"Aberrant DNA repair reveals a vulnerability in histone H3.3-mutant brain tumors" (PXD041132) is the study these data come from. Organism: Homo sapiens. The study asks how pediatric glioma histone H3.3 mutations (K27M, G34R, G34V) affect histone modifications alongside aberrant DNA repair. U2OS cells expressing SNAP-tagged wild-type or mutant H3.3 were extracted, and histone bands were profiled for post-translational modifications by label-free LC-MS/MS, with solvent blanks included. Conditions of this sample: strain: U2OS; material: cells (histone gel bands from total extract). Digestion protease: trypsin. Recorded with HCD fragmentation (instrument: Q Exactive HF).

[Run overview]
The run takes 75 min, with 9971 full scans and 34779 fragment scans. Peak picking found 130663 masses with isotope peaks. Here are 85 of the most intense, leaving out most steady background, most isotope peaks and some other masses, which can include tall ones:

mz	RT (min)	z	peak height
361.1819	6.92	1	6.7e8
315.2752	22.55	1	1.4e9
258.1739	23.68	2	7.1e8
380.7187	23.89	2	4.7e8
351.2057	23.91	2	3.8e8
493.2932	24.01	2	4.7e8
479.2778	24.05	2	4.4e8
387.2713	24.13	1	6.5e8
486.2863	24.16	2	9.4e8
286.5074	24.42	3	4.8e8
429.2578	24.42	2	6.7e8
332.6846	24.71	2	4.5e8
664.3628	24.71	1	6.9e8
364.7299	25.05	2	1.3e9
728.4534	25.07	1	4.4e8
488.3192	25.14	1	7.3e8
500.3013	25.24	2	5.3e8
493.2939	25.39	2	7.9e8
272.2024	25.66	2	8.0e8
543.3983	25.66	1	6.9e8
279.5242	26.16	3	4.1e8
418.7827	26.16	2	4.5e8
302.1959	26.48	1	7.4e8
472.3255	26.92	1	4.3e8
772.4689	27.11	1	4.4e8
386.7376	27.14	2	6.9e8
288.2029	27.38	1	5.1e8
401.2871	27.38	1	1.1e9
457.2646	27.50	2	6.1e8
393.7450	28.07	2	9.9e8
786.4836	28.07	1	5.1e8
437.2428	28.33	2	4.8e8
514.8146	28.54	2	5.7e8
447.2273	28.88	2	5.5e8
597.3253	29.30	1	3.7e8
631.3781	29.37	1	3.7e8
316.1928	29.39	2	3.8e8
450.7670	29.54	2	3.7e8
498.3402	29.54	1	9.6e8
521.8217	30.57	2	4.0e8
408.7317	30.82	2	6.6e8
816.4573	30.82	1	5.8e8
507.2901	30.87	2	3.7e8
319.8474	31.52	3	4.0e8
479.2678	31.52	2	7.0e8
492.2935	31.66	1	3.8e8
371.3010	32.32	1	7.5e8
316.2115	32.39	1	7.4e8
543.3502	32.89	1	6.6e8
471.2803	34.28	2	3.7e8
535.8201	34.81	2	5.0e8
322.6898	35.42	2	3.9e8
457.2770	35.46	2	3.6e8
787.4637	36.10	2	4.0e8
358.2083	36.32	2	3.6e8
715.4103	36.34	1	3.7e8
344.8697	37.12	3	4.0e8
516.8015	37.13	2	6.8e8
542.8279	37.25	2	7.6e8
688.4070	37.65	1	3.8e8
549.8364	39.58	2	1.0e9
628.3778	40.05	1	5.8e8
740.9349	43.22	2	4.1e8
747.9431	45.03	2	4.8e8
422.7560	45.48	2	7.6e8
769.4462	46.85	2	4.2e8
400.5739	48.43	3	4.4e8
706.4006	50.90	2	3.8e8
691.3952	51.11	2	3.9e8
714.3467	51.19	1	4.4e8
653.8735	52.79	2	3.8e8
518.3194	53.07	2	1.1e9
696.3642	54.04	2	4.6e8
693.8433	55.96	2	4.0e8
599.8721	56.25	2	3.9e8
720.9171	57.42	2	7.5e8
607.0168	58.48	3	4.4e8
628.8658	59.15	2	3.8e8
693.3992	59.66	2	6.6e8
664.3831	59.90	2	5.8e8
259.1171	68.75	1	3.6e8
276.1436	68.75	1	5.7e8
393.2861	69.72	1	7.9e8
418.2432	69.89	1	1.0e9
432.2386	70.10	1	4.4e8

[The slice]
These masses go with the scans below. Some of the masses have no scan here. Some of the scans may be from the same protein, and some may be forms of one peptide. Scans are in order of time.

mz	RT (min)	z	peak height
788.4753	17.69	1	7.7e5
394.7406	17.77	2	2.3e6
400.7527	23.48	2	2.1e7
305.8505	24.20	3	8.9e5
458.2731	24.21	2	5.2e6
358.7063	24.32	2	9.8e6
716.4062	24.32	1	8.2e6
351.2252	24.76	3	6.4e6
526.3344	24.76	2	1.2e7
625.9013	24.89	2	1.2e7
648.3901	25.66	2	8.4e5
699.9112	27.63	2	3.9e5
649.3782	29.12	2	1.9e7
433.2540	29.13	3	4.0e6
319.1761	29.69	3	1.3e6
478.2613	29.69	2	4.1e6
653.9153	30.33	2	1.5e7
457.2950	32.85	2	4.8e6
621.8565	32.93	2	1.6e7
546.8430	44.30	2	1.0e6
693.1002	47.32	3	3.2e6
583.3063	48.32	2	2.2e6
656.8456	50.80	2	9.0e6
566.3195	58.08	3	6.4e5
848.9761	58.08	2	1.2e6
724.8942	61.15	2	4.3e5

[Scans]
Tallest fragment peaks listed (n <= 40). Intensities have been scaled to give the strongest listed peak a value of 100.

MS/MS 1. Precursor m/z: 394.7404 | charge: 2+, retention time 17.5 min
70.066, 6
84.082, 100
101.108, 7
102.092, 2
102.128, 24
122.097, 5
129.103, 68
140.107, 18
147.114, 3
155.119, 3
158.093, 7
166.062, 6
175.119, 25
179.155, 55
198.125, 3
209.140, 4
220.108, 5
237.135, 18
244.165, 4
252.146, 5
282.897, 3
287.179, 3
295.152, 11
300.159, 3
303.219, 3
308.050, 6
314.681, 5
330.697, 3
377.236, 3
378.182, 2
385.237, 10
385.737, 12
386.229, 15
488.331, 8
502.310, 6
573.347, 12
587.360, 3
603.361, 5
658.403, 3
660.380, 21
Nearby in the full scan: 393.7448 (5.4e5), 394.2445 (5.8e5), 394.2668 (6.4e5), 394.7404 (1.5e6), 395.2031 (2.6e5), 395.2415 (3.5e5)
Interpreted peaks: [(175.119, "y1 +R"), (303.219, "y2 +K"), (502.310, "y5 +GAA"), (573.347, "y6 +A"), (287.179, "y6 2+"), (660.380, "y7 +S"), (330.697, "y7 2+"), (158.093, "y1-NH3"), (198.125, "b2-H2O"), (101.108, "a1"), (385.737, "p-H2O 2+"), (386.229, "p-NH3 2+"), (84.082, "imm K-NH3")]
Putative peptide: KSAGAAKR, probability 0.99
Protein: Histone H1.4 (H1-4, P10412)

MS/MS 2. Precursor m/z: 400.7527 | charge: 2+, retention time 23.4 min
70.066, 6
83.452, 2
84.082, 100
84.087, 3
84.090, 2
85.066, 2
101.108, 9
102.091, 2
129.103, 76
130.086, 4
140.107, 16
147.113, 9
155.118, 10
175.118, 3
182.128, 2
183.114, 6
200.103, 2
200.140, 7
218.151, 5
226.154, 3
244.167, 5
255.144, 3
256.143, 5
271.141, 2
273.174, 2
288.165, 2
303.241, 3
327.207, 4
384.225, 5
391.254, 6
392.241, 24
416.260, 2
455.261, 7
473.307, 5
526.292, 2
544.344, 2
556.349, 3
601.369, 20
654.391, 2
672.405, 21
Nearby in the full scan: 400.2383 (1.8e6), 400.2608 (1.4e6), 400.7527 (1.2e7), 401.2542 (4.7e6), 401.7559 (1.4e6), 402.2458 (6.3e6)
Interpreted peaks: [(147.113, "y1 +K"), (218.151, "y2 +A"), (473.307, "y4 +AK[Propionyl]"), (544.344, "y5 +A"), (601.369, "y6 +G"), (672.405, "y7 +A"), (200.140, "b2 +KA"), (654.391, "b7"), (129.103, "y1-H2O"), (130.086, "y1-NH3"), (182.128, "b2-H2O"), (183.114, "b2-NH3"), (101.108, "a1"), (392.241, "p-NH3 2+"), (200.103, "int(AGA)"), (271.141, "int(AGAA)"), (384.225, "int(GAAK[Propionyl])"), (84.082, "imm K-NH3")]
Putative peptide: KAGAAK[Propionyl]AK, probability 0.70
Protein: Histone H1.4 (H1-4, P10412) (or a close relative), if the peptide is right

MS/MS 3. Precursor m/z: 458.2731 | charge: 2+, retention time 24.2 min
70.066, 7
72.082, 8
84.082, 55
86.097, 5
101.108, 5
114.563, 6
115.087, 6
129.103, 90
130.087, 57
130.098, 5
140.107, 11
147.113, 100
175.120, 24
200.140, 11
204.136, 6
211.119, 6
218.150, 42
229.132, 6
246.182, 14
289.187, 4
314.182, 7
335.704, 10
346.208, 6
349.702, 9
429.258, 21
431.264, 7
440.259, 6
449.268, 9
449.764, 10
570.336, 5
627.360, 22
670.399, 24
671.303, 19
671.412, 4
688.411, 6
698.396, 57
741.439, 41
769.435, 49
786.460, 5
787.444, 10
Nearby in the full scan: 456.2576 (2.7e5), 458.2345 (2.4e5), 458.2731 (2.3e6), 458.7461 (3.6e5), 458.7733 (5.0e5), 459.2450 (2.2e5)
Interpreted peaks: [(147.113, "y1 +K"), (218.150, "y2 +A"), (289.187, "y3 +A"), (346.208, "y4 +G"), (570.336, "b5"), (627.360, "b6 +G"), (314.182, "b6 2+"), (698.396, "b7 +A"), (349.702, "b7 2+"), (769.435, "b8 +A"), (129.103, "y1-H2O"), (130.087, "y1-NH3"), (200.140, "y2-H2O"), (670.399, "y7-H2O"), (335.704, "y7-H2O 2+"), (211.119, "b2-NH3"), (741.439, "a8"), (449.268, "p-H2O 2+"), (449.764, "p-NH3 2+"), (84.082, "imm K-NH3"), (101.108, "imm K")]
Putative peptide: ARK[Propionyl]SAGAAK, probability 0.90
Protein: Histone H1.4 (H1-4, P10412)

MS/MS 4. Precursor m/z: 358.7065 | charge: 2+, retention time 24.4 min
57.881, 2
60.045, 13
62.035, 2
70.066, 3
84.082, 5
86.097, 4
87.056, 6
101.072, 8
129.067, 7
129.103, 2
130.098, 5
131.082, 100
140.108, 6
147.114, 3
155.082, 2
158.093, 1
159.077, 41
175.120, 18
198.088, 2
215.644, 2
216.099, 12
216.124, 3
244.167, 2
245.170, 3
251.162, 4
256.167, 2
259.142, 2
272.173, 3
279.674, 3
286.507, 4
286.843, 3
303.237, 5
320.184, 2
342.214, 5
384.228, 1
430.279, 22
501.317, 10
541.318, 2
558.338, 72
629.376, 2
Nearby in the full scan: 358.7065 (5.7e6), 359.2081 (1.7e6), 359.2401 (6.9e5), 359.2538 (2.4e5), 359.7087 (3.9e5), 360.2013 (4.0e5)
Interpreted peaks: [(175.120, "y1 +R"), (430.279, "y3 +AK[Propionyl]"), (501.317, "y4 +A"), (251.162, "y4 2+"), (558.338, "y5 +G"), (279.674, "y5 2+"), (629.376, "y6 +A"), (159.077, "b2 +SA"), (216.099, "b3 +G"), (158.093, "y1-NH3"), (342.214, "y2-NH3"), (541.318, "y5-NH3"), (198.088, "b3-H2O"), (60.045, "a1"), (131.082, "a2"), (101.072, "int(AG-CO)"), (129.067, "int(AG)"), (256.167, "int(AK[Propionyl])"), (384.228, "int(GAAK[Propionyl])")]
Putative peptide: SAGAAK[Propionyl]R, probability 0.90
Protein: Histone H1.4 (H1-4, P10412) (or a close relative)

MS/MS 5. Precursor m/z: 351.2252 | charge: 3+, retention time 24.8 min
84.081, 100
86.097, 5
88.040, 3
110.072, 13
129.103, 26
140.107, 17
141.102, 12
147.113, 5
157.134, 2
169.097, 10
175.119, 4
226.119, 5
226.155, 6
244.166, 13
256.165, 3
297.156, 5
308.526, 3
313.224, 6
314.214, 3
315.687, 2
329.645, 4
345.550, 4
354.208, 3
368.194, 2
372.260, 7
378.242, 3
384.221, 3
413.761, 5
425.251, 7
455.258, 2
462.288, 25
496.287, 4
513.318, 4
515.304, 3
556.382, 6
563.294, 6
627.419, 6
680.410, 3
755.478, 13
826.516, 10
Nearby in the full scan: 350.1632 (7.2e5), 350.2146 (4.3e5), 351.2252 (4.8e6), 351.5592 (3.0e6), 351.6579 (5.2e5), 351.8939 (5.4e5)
Interpreted peaks: [(147.113, "y1 +K"), (244.166, "y2 +P"), (372.260, "y3 +K"), (556.382, "y4 +K[Propionyl]"), (627.419, "y5 +A"), (314.214, "y5 2+"), (755.478, "y7 +GA"), (378.242, "y7 2+"), (826.516, "y8 +A"), (413.761, "y8 2+"), (462.288, "y9 2+ +P"), (308.526, "y9 3+"), (226.155, "b2 +KP"), (425.251, "b5 +AGA"), (496.287, "b6 +A"), (680.410, "b7 +K[Propionyl]"), (129.103, "y1-H2O"), (169.097, "b4-NH3 2+"), (345.550, "p-NH3 3+"), (226.119, "int(PAG)"), (297.156, "int(PAGA)"), (368.194, "int(PAGAA)"), (84.081, "imm K-NH3")]
Putative peptide: KPAGAAK[Propionyl]KPK, probability 0.90
Protein: Histone H1.4 (H1-4, P10412) (or a close relative)

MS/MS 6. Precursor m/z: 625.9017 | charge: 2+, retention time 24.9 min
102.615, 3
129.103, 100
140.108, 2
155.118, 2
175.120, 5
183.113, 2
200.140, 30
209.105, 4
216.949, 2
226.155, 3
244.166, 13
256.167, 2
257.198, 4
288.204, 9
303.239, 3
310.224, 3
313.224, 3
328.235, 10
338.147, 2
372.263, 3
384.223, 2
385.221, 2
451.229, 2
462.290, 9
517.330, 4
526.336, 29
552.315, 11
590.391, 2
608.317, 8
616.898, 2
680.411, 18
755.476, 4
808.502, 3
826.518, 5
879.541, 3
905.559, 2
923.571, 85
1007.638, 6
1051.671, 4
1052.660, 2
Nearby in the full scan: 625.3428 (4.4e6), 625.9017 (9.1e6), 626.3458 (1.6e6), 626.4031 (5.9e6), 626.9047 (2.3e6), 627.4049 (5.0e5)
Compared with scan 5, the neutral mass is about 199.14 Da heavier. Recurring here: that scan's y2, y3, y7, y8 and y9 2+. Moved by the same mass: that scan's b7 to 879.541 (b9 here).
Interpreted peaks: [(244.166, "y2 +PK"), (372.263, "y3 +K"), (755.476, "y7"), (826.518, "y8 +A"), (923.571, "y9 +P"), (462.290, "y9 2+"), (1051.671, "y10 +K"), (526.336, "y10 2+"), (590.391, "y11 2+ +K"), (200.140, "b2 +AK"), (328.235, "b3 +K"), (879.541, "b9"), (1007.638, "b10 +K"), (129.103, "y1-H2O"), (226.155, "y2-H2O"), (183.113, "b2-NH3"), (310.224, "b3-H2O"), (616.898, "p-H2O 2+"), (256.167, "int(AK[Propionyl])"), (257.198, "int(KK)"), (313.224, "int(K[Propionyl]K)"), (384.223, "int(GAAK[Propionyl])"), (552.315, "int(PAGAAK[Propionyl])")]
Putative peptide: AKKPAGAAK[Propionyl]KPK, probability 0.75
Protein: Histone H1.4 (H1-4, P10412), if the peptide is right

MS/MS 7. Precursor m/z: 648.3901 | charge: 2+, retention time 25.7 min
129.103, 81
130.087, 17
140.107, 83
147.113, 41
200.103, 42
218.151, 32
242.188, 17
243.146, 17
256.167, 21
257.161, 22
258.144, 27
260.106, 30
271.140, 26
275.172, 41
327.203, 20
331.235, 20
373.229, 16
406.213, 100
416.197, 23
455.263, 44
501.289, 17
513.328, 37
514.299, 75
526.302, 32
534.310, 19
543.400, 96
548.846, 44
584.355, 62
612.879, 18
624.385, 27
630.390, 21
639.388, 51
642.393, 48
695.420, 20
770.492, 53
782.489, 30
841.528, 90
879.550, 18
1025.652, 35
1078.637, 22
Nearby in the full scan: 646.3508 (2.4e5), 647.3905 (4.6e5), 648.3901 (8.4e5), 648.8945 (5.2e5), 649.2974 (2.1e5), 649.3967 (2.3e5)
Interpreted peaks: [(147.113, "y1 +K"), (218.151, "y2 +A"), (514.299, "y6"), (642.393, "y7 +K"), (770.492, "y8 +K"), (841.528, "y9 +A"), (1025.652, "y10 +K[Propionyl]"), (513.328, "y10 2+"), (548.846, "y11 2+ +A"), (612.879, "y13 2+ +GA"), (200.103, "b3 +AGA"), (271.140, "b4 +A"), (455.263, "b5 +K[Propionyl]"), (526.302, "b6 +A"), (782.489, "b8 +KK"), (879.550, "b9 +P"), (1078.637, "b12 +AGA"), (129.103, "y1-H2O"), (130.087, "y1-NH3"), (243.146, "a4"), (639.388, "p-H2O 2+"), (256.167, "int(AK[Propionyl])"), (327.203, "int(AAK[Propionyl])")]
Putative peptide: AGAAK[Propionyl]AKKPAGAAK, probability 0.90
Protein: Histone H1.4 (H1-4, P10412)

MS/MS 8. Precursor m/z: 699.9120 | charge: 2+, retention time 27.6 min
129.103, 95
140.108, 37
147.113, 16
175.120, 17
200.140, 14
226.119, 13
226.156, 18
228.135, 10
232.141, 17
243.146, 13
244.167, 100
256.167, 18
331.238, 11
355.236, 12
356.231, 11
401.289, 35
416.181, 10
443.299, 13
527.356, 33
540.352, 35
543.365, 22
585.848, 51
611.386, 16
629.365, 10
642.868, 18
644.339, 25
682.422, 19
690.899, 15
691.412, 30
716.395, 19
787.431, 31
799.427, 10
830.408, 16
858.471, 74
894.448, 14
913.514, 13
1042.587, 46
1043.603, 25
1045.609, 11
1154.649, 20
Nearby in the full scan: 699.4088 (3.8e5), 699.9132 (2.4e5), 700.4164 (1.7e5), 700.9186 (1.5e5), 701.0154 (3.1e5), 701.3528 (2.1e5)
Interpreted peaks: [(147.113, "y1 +K"), (244.167, "y2 +P"), (443.299, "y4 +AK"), (629.365, "y6 +GE"), (716.395, "y7 +S"), (787.431, "y8 +A"), (858.471, "y9 +A"), (1042.587, "y10 +K[Propionyl]"), (585.848, "y11 2+ +K"), (642.868, "y12 2+ +N"), (228.135, "b2 +LN"), (356.231, "b3 +K"), (540.352, "b4 +K[Propionyl]"), (611.386, "b5 +A"), (682.422, "b6 +A"), (1154.649, "b11"), (129.103, "y1-H2O"), (226.156, "y2-H2O"), (355.236, "y3-NH3"), (200.140, "a2"), (690.899, "p-NH3 2+"), (243.146, "int(NK)"), (256.167, "int(K[Propionyl]A)")]
Putative peptide: LNKK[Propionyl]AASGEAKPK selected as M+1, probability 0.90
Protein: Histone H1.4 (H1-4, P10412) (or a close relative)

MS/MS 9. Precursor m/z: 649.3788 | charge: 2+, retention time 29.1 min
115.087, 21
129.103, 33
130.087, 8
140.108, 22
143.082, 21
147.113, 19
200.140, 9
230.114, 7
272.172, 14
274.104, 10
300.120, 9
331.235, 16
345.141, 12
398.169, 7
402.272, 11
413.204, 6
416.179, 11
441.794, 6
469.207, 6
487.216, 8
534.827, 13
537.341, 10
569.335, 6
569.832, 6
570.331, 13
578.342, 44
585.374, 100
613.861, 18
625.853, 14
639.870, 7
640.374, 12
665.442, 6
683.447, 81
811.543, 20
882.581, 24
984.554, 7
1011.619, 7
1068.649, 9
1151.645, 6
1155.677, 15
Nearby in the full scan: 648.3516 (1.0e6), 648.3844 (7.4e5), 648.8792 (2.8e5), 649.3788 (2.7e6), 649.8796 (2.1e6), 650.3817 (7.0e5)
Interpreted peaks: [(147.113, "y1 +K"), (331.235, "y2 +K[Propionyl]"), (402.272, "y3 +A"), (683.447, "y5 +PK[Propionyl]"), (811.543, "y6 +K"), (882.581, "y7 +A"), (441.794, "y7 2+"), (1011.619, "y8 +E"), (1068.649, "y9 +G"), (534.827, "y9 2+"), (1155.677, "y10 +S"), (578.342, "y10 2+"), (613.861, "y11 2+ +A"), (143.082, "b2 +AA"), (230.114, "b3 +S"), (416.179, "b5 +GE"), (487.216, "b6 +A"), (1151.645, "b11"), (129.103, "y1-H2O"), (130.087, "y1-NH3"), (569.335, "y10-H2O 2+"), (569.832, "y10-NH3 2+"), (398.169, "b5-H2O"), (469.207, "b6-H2O"), (115.087, "a2"), (640.374, "p-H2O 2+"), (200.140, "int(AK)"), (274.104, "int(SGE)"), (345.141, "int(ASGE)"), (537.341, "int(PK[Propionyl]AK[Propionyl])")]
Putative peptide: AASGEAKPK[Propionyl]AK[Propionyl]K, probability 0.85
Protein: Histone H1.4 (H1-4, P10412) (or a close relative)

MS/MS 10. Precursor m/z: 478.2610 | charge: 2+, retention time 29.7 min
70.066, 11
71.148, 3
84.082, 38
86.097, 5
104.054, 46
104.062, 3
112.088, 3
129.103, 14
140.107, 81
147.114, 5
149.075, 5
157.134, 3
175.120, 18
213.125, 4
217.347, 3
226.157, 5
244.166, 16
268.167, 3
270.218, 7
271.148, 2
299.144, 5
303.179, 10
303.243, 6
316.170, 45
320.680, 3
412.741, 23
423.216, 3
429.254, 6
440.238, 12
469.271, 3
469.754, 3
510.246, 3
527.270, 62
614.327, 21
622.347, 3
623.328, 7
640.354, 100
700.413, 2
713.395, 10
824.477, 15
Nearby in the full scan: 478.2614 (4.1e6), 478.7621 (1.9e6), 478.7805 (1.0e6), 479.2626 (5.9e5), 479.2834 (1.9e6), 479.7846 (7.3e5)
Interpreted peaks: [(175.120, "y1 +R"), (303.179, "y2 +Q"), (440.238, "y3 +H"), (527.270, "y4 +S"), (640.354, "y5 +I"), (320.680, "y5 2+"), (824.477, "y6 +K[Propionyl]"), (412.741, "y6 2+"), (316.170, "b2 +MK[Propionyl]"), (429.254, "b3 +I"), (510.246, "y4-NH3"), (622.347, "y5-H2O"), (623.328, "y5-NH3"), (299.144, "b2-NH3"), (86.097, "imm L/I"), (104.054, "imm M"), (112.088, "imm R-NH3")]
Putative peptide: MK[Propionyl]ISHQR, probability 0.90
Protein: Polycomb complex protein BMI-1 (BMI1, P35226)

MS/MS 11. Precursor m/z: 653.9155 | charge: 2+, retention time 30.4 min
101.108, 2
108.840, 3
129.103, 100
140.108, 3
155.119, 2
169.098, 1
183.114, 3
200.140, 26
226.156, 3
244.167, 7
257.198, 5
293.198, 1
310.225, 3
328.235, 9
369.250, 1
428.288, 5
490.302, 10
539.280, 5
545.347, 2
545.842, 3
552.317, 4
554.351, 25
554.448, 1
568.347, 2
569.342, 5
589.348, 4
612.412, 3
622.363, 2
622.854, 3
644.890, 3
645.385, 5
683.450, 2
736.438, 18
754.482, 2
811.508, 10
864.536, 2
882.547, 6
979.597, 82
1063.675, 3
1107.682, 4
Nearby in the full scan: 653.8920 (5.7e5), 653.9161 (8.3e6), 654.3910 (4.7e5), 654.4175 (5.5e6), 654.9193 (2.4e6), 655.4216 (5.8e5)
Interpreted peaks: [(244.167, "y2 +PK"), (428.288, "y3 +K[Propionyl]"), (612.412, "y4 +K[Propionyl]"), (683.450, "y5 +A"), (754.482, "y6 +A"), (811.508, "y7 +G"), (882.547, "y8 +A"), (979.597, "y9 +P"), (490.302, "y9 2+"), (554.351, "y10 2+ +K"), (200.140, "b2 +AK"), (328.235, "b3 +K"), (1063.675, "b10"), (129.103, "y1-H2O"), (226.156, "y2-H2O"), (545.842, "y10-NH3 2+"), (183.114, "b2-NH3"), (310.225, "b3-H2O"), (169.098, "int(PA)"), (257.198, "int(KK)"), (369.250, "int(K[Propionyl]K[Propionyl])"), (552.317, "int(PAGAAK[Propionyl])"), (101.108, "imm K")]
Putative peptide: AKKPAGAAK[Propionyl]K[Propionyl]PK, probability 0.90
Protein: Histone H1.4 (H1-4, P10412)

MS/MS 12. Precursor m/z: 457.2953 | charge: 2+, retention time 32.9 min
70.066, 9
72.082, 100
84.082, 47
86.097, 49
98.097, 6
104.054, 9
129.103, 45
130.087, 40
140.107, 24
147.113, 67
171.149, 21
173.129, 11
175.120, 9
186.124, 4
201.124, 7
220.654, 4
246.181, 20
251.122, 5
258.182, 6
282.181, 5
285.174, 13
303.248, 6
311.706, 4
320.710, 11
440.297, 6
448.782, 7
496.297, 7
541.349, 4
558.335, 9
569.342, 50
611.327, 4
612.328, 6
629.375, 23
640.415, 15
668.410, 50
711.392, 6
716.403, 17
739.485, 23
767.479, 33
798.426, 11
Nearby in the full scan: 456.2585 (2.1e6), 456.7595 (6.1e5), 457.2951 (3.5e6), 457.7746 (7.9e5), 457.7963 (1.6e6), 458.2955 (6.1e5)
Interpreted peaks: [(147.113, "y1 +K"), (246.181, "y2 +V"), (440.297, "b3 +RVK[Propionyl]"), (569.342, "b4 +E"), (285.174, "b4 2+"), (668.410, "b5 +V"), (767.479, "b6 +V"), (129.103, "y1-H2O"), (130.087, "y1-NH3"), (541.349, "a4"), (640.415, "a5"), (739.485, "a6"), (448.782, "p-NH3 2+"), (72.082, "imm V"), (84.082, "imm K-NH3")]
Putative peptide: RVK[Propionyl]EVVK, probability 0.75
Protein: Heat shock protein HSP 90-beta (HSP90AB1, P08238) (or a close relative), if the peptide is right

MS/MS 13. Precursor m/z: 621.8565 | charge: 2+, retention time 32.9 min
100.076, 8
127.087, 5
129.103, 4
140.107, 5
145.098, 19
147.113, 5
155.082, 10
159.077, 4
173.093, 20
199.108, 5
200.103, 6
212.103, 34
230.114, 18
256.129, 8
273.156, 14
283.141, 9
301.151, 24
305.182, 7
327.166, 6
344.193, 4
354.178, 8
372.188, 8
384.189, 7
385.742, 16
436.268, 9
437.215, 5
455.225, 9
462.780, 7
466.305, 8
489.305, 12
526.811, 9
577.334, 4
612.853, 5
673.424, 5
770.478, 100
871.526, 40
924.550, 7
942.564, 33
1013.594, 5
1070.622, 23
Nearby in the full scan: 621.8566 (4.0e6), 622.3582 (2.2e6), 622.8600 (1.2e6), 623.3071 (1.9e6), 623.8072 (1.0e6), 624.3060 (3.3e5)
Interpreted peaks: [(147.113, "y1 +K"), (305.182, "y3 +SA"), (489.305, "y4 +K[Propionyl]"), (673.424, "y5 +K[Propionyl]"), (770.478, "y6 +P"), (385.742, "y6 2+"), (871.526, "y7 +T"), (436.268, "y7 2+"), (942.564, "y8 +A"), (1013.594, "y9 +A"), (1070.622, "y10 +G"), (173.093, "b2 +AT"), (230.114, "b3 +G"), (301.151, "b4 +A"), (372.188, "b5 +A"), (129.103, "y1-H2O"), (924.550, "y8-H2O"), (462.780, "y8-H2O 2+"), (526.811, "y10-H2O 2+"), (577.334, "y11-H2O 2+"), (155.082, "b2-H2O"), (212.103, "b3-H2O"), (283.141, "b4-H2O"), (354.178, "b5-H2O"), (455.225, "b6-H2O"), (145.098, "a2"), (273.156, "a4"), (344.193, "a5"), (612.853, "p-H2O 2+"), (159.077, "int(TG)"), (199.108, "int(TP)"), (200.103, "int(GAA)"), (466.305, "int(PK[Propionyl]K[Propionyl])")]
Putative peptide: ATGAATPK[Propionyl]K[Propionyl]SAK, probability 0.90
Protein: Histone H1.4 (H1-4, P10412)

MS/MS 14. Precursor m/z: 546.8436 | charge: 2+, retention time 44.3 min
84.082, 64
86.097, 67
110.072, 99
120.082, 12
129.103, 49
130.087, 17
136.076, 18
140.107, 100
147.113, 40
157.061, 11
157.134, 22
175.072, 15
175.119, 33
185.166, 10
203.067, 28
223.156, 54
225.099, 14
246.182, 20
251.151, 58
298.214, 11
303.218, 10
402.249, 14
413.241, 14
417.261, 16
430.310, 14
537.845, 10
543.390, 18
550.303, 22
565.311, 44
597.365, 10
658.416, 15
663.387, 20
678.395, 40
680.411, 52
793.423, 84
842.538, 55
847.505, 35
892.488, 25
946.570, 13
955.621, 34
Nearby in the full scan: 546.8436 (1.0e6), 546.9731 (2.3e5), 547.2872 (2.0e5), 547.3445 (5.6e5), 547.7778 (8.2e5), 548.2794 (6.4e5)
Interpreted peaks: [(147.113, "y1 +K"), (246.182, "y2 +V"), (543.390, "y4 +IK[Propionyl]"), (658.416, "y5 +D"), (842.538, "y6 +K[Propionyl]"), (955.621, "y7 +L"), (251.151, "b2 +HL"), (550.303, "b4 +K[Propionyl]D"), (663.387, "b5 +I"), (847.505, "b6 +K[Propionyl]"), (946.570, "b7 +V"), (129.103, "y1-H2O"), (130.087, "y1-NH3"), (417.261, "b3-H2O"), (223.156, "a2"), (537.845, "p-H2O 2+"), (298.214, "int(LK[Propionyl])"), (413.241, "int(LK[Propionyl]D)"), (597.365, "int(K[Propionyl]DIK[Propionyl])"), (84.082, "imm K-NH3"), (86.097, "imm L/I"), (110.072, "imm H")]
Putative peptide: HLK[Propionyl]DIK[Propionyl]VK, probability 0.90
Protein: Nucleosome assembly protein 1-like 1 (NAP1L1, P55209)

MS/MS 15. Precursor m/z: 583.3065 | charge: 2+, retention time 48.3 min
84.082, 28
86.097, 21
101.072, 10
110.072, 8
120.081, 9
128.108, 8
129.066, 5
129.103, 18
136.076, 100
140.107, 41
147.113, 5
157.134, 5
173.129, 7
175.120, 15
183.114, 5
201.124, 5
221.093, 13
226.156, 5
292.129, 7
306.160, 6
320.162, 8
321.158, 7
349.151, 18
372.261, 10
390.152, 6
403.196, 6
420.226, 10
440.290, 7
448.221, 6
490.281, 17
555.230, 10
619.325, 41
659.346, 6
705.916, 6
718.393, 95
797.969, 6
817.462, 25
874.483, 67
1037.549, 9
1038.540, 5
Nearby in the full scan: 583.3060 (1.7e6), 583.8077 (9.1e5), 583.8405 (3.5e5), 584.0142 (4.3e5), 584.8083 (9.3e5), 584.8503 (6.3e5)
Interpreted peaks: [(175.120, "y1 +R"), (306.160, "y2 +M"), (490.281, "y3 +K[Propionyl]"), (619.325, "y4 +E"), (718.393, "y5 +V"), (817.462, "y6 +V"), (874.483, "y7 +G"), (1037.549, "y8 +Y"), (129.066, "b2 +GA"), (292.129, "b3 +Y"), (349.151, "b4 +G"), (448.221, "b5 +V"), (101.072, "a2"), (321.158, "a4"), (420.226, "a5"), (221.093, "int(YG)"), (320.162, "int(YGV)"), (136.076, "imm Y")]
Putative peptide: GAYGVVEK[Propionyl]MR, probability 0.90
Protein: Dual specificity mitogen-activated protein kinase kinase 6 (MAP2K6, P52564)

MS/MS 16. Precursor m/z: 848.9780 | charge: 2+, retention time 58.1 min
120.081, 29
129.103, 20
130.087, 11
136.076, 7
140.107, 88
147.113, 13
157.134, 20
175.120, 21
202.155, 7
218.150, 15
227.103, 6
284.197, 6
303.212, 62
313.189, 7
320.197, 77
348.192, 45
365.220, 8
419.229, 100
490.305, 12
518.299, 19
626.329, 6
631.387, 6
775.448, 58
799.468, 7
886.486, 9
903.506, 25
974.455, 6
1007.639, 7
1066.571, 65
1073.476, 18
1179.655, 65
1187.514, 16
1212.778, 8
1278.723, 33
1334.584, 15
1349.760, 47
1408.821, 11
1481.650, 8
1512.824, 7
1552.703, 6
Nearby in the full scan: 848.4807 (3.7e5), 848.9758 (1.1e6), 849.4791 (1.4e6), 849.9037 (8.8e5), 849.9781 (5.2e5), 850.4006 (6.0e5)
Interpreted peaks: [(175.120, "y1 +R"), (303.212, "y2 +K"), (775.448, "y6"), (903.506, "y7 +Q"), (1066.571, "y8 +Y"), (1179.655, "y9 +L"), (1278.723, "y10 +V"), (1349.760, "y11 +A"), (1512.824, "y12 +Y"), (348.192, "b2 +K[Propionyl]Y"), (419.229, "b3 +A"), (518.299, "b4 +V"), (631.387, "b5 +L"), (886.486, "y7-NH3"), (157.134, "a1"), (320.197, "a2"), (490.305, "a4"), (284.197, "int(AVL)"), (120.081, "imm F"), (136.076, "imm Y")]
Putative peptide: K[Propionyl]YAVLYQPLFDKR, probability 0.90
Protein: Nucleosome assembly protein 1-like 1 (NAP1L1, P55209)

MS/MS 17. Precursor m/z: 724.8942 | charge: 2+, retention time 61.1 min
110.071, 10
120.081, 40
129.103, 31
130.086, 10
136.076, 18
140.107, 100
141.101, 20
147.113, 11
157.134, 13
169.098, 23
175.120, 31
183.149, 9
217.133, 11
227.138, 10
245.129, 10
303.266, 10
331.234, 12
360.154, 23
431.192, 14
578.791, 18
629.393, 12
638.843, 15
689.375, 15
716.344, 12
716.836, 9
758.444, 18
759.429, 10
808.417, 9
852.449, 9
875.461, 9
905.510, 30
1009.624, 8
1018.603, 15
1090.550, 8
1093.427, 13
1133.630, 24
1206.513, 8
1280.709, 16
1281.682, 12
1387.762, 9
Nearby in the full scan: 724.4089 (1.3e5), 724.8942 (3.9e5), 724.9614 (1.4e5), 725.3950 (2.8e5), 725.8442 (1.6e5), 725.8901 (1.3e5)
Interpreted peaks: [(147.113, "y1 +K"), (331.234, "y2 +K[Propionyl]"), (629.393, "y4 +NK[Propionyl]"), (758.444, "y5 +E"), (905.510, "y6 +F"), (1018.603, "y7 +L"), (1133.630, "y8 +D"), (1280.709, "y9 +F"), (689.375, "y10 2+ +P"), (169.098, "b2 +AP"), (431.192, "b4 +FD"), (129.103, "y1-H2O"), (130.086, "y1-NH3"), (141.101, "a2"), (360.154, "int(PFD)"), (120.081, "imm F")]
Putative peptide: APFDLFENK[Propionyl]K[Propionyl]K, probability 0.90
Protein: Heat shock protein HSP 90-beta (HSP90AB1, P08238) (or a close relative)

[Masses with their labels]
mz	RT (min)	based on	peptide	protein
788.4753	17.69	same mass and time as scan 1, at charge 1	KSAGAAKR	H1-4
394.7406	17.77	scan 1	KSAGAAKR	H1-4
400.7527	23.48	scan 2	KAGAAK[Propionyl]AK (uncertain)	H1-4 (or a close relative), if the peptide is right
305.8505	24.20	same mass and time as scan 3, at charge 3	ARK[Propionyl]SAGAAK	H1-4
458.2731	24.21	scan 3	ARK[Propionyl]SAGAAK	H1-4
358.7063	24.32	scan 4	SAGAAK[Propionyl]R	H1-4 (or a close relative)
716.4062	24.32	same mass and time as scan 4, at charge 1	SAGAAK[Propionyl]R	H1-4 (or a close relative)
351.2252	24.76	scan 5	KPAGAAK[Propionyl]KPK	H1-4 (or a close relative)
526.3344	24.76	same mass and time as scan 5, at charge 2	KPAGAAK[Propionyl]KPK	H1-4 (or a close relative)
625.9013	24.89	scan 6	AKKPAGAAK[Propionyl]KPK (uncertain)	H1-4, if the peptide is right
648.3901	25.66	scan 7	AGAAK[Propionyl]AKKPAGAAK	H1-4
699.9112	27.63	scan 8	LNKK[Propionyl]AASGEAKPK selected as M+1	H1-4 (or a close relative)
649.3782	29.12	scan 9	AASGEAKPK[Propionyl]AK[Propionyl]K	H1-4 (or a close relative)
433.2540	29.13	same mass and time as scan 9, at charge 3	AASGEAKPK[Propionyl]AK[Propionyl]K	H1-4 (or a close relative)
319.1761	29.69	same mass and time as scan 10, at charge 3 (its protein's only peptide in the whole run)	MK[Propionyl]ISHQR	BMI1 (rests on one peptide)
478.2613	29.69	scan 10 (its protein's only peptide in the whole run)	MK[Propionyl]ISHQR	BMI1 (rests on one peptide)
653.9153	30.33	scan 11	AKKPAGAAK[Propionyl]K[Propionyl]PK	H1-4
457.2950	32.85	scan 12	RVK[Propionyl]EVVK (uncertain)	HSP90AB1 (or a close relative), if the peptide is right
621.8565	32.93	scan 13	ATGAATPK[Propionyl]K[Propionyl]SAK	H1-4
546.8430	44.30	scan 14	HLK[Propionyl]DIK[Propionyl]VK	NAP1L1
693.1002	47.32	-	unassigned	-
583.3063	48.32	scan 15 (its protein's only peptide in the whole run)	GAYGVVEK[Propionyl]MR	MAP2K6 (rests on one peptide)
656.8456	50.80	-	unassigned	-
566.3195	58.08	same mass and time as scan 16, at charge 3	K[Propionyl]YAVLYQPLFDKR	NAP1L1
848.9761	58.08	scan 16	K[Propionyl]YAVLYQPLFDKR	NAP1L1
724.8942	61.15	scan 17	APFDLFENK[Propionyl]K[Propionyl]K	HSP90AB1 (or a close relative)

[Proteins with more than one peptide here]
- Scans 1, 3, 4, 5, 7, 8, 9, 11 and 13: 9 peptides of Histone H1.4 (H1-4, P10412). These scans cover residues 24-33, 107-139 and 141-152 of its 219 residues. 4 of the peptides could also come from a close relative. Scans 2 and 6 may belong here too.
- Scans 14 and 16: 2 peptides of Nucleosome assembly protein 1-like 1 (NAP1L1, P55209). These scans cover residues 105-117 and 195-202 of its 391 residues.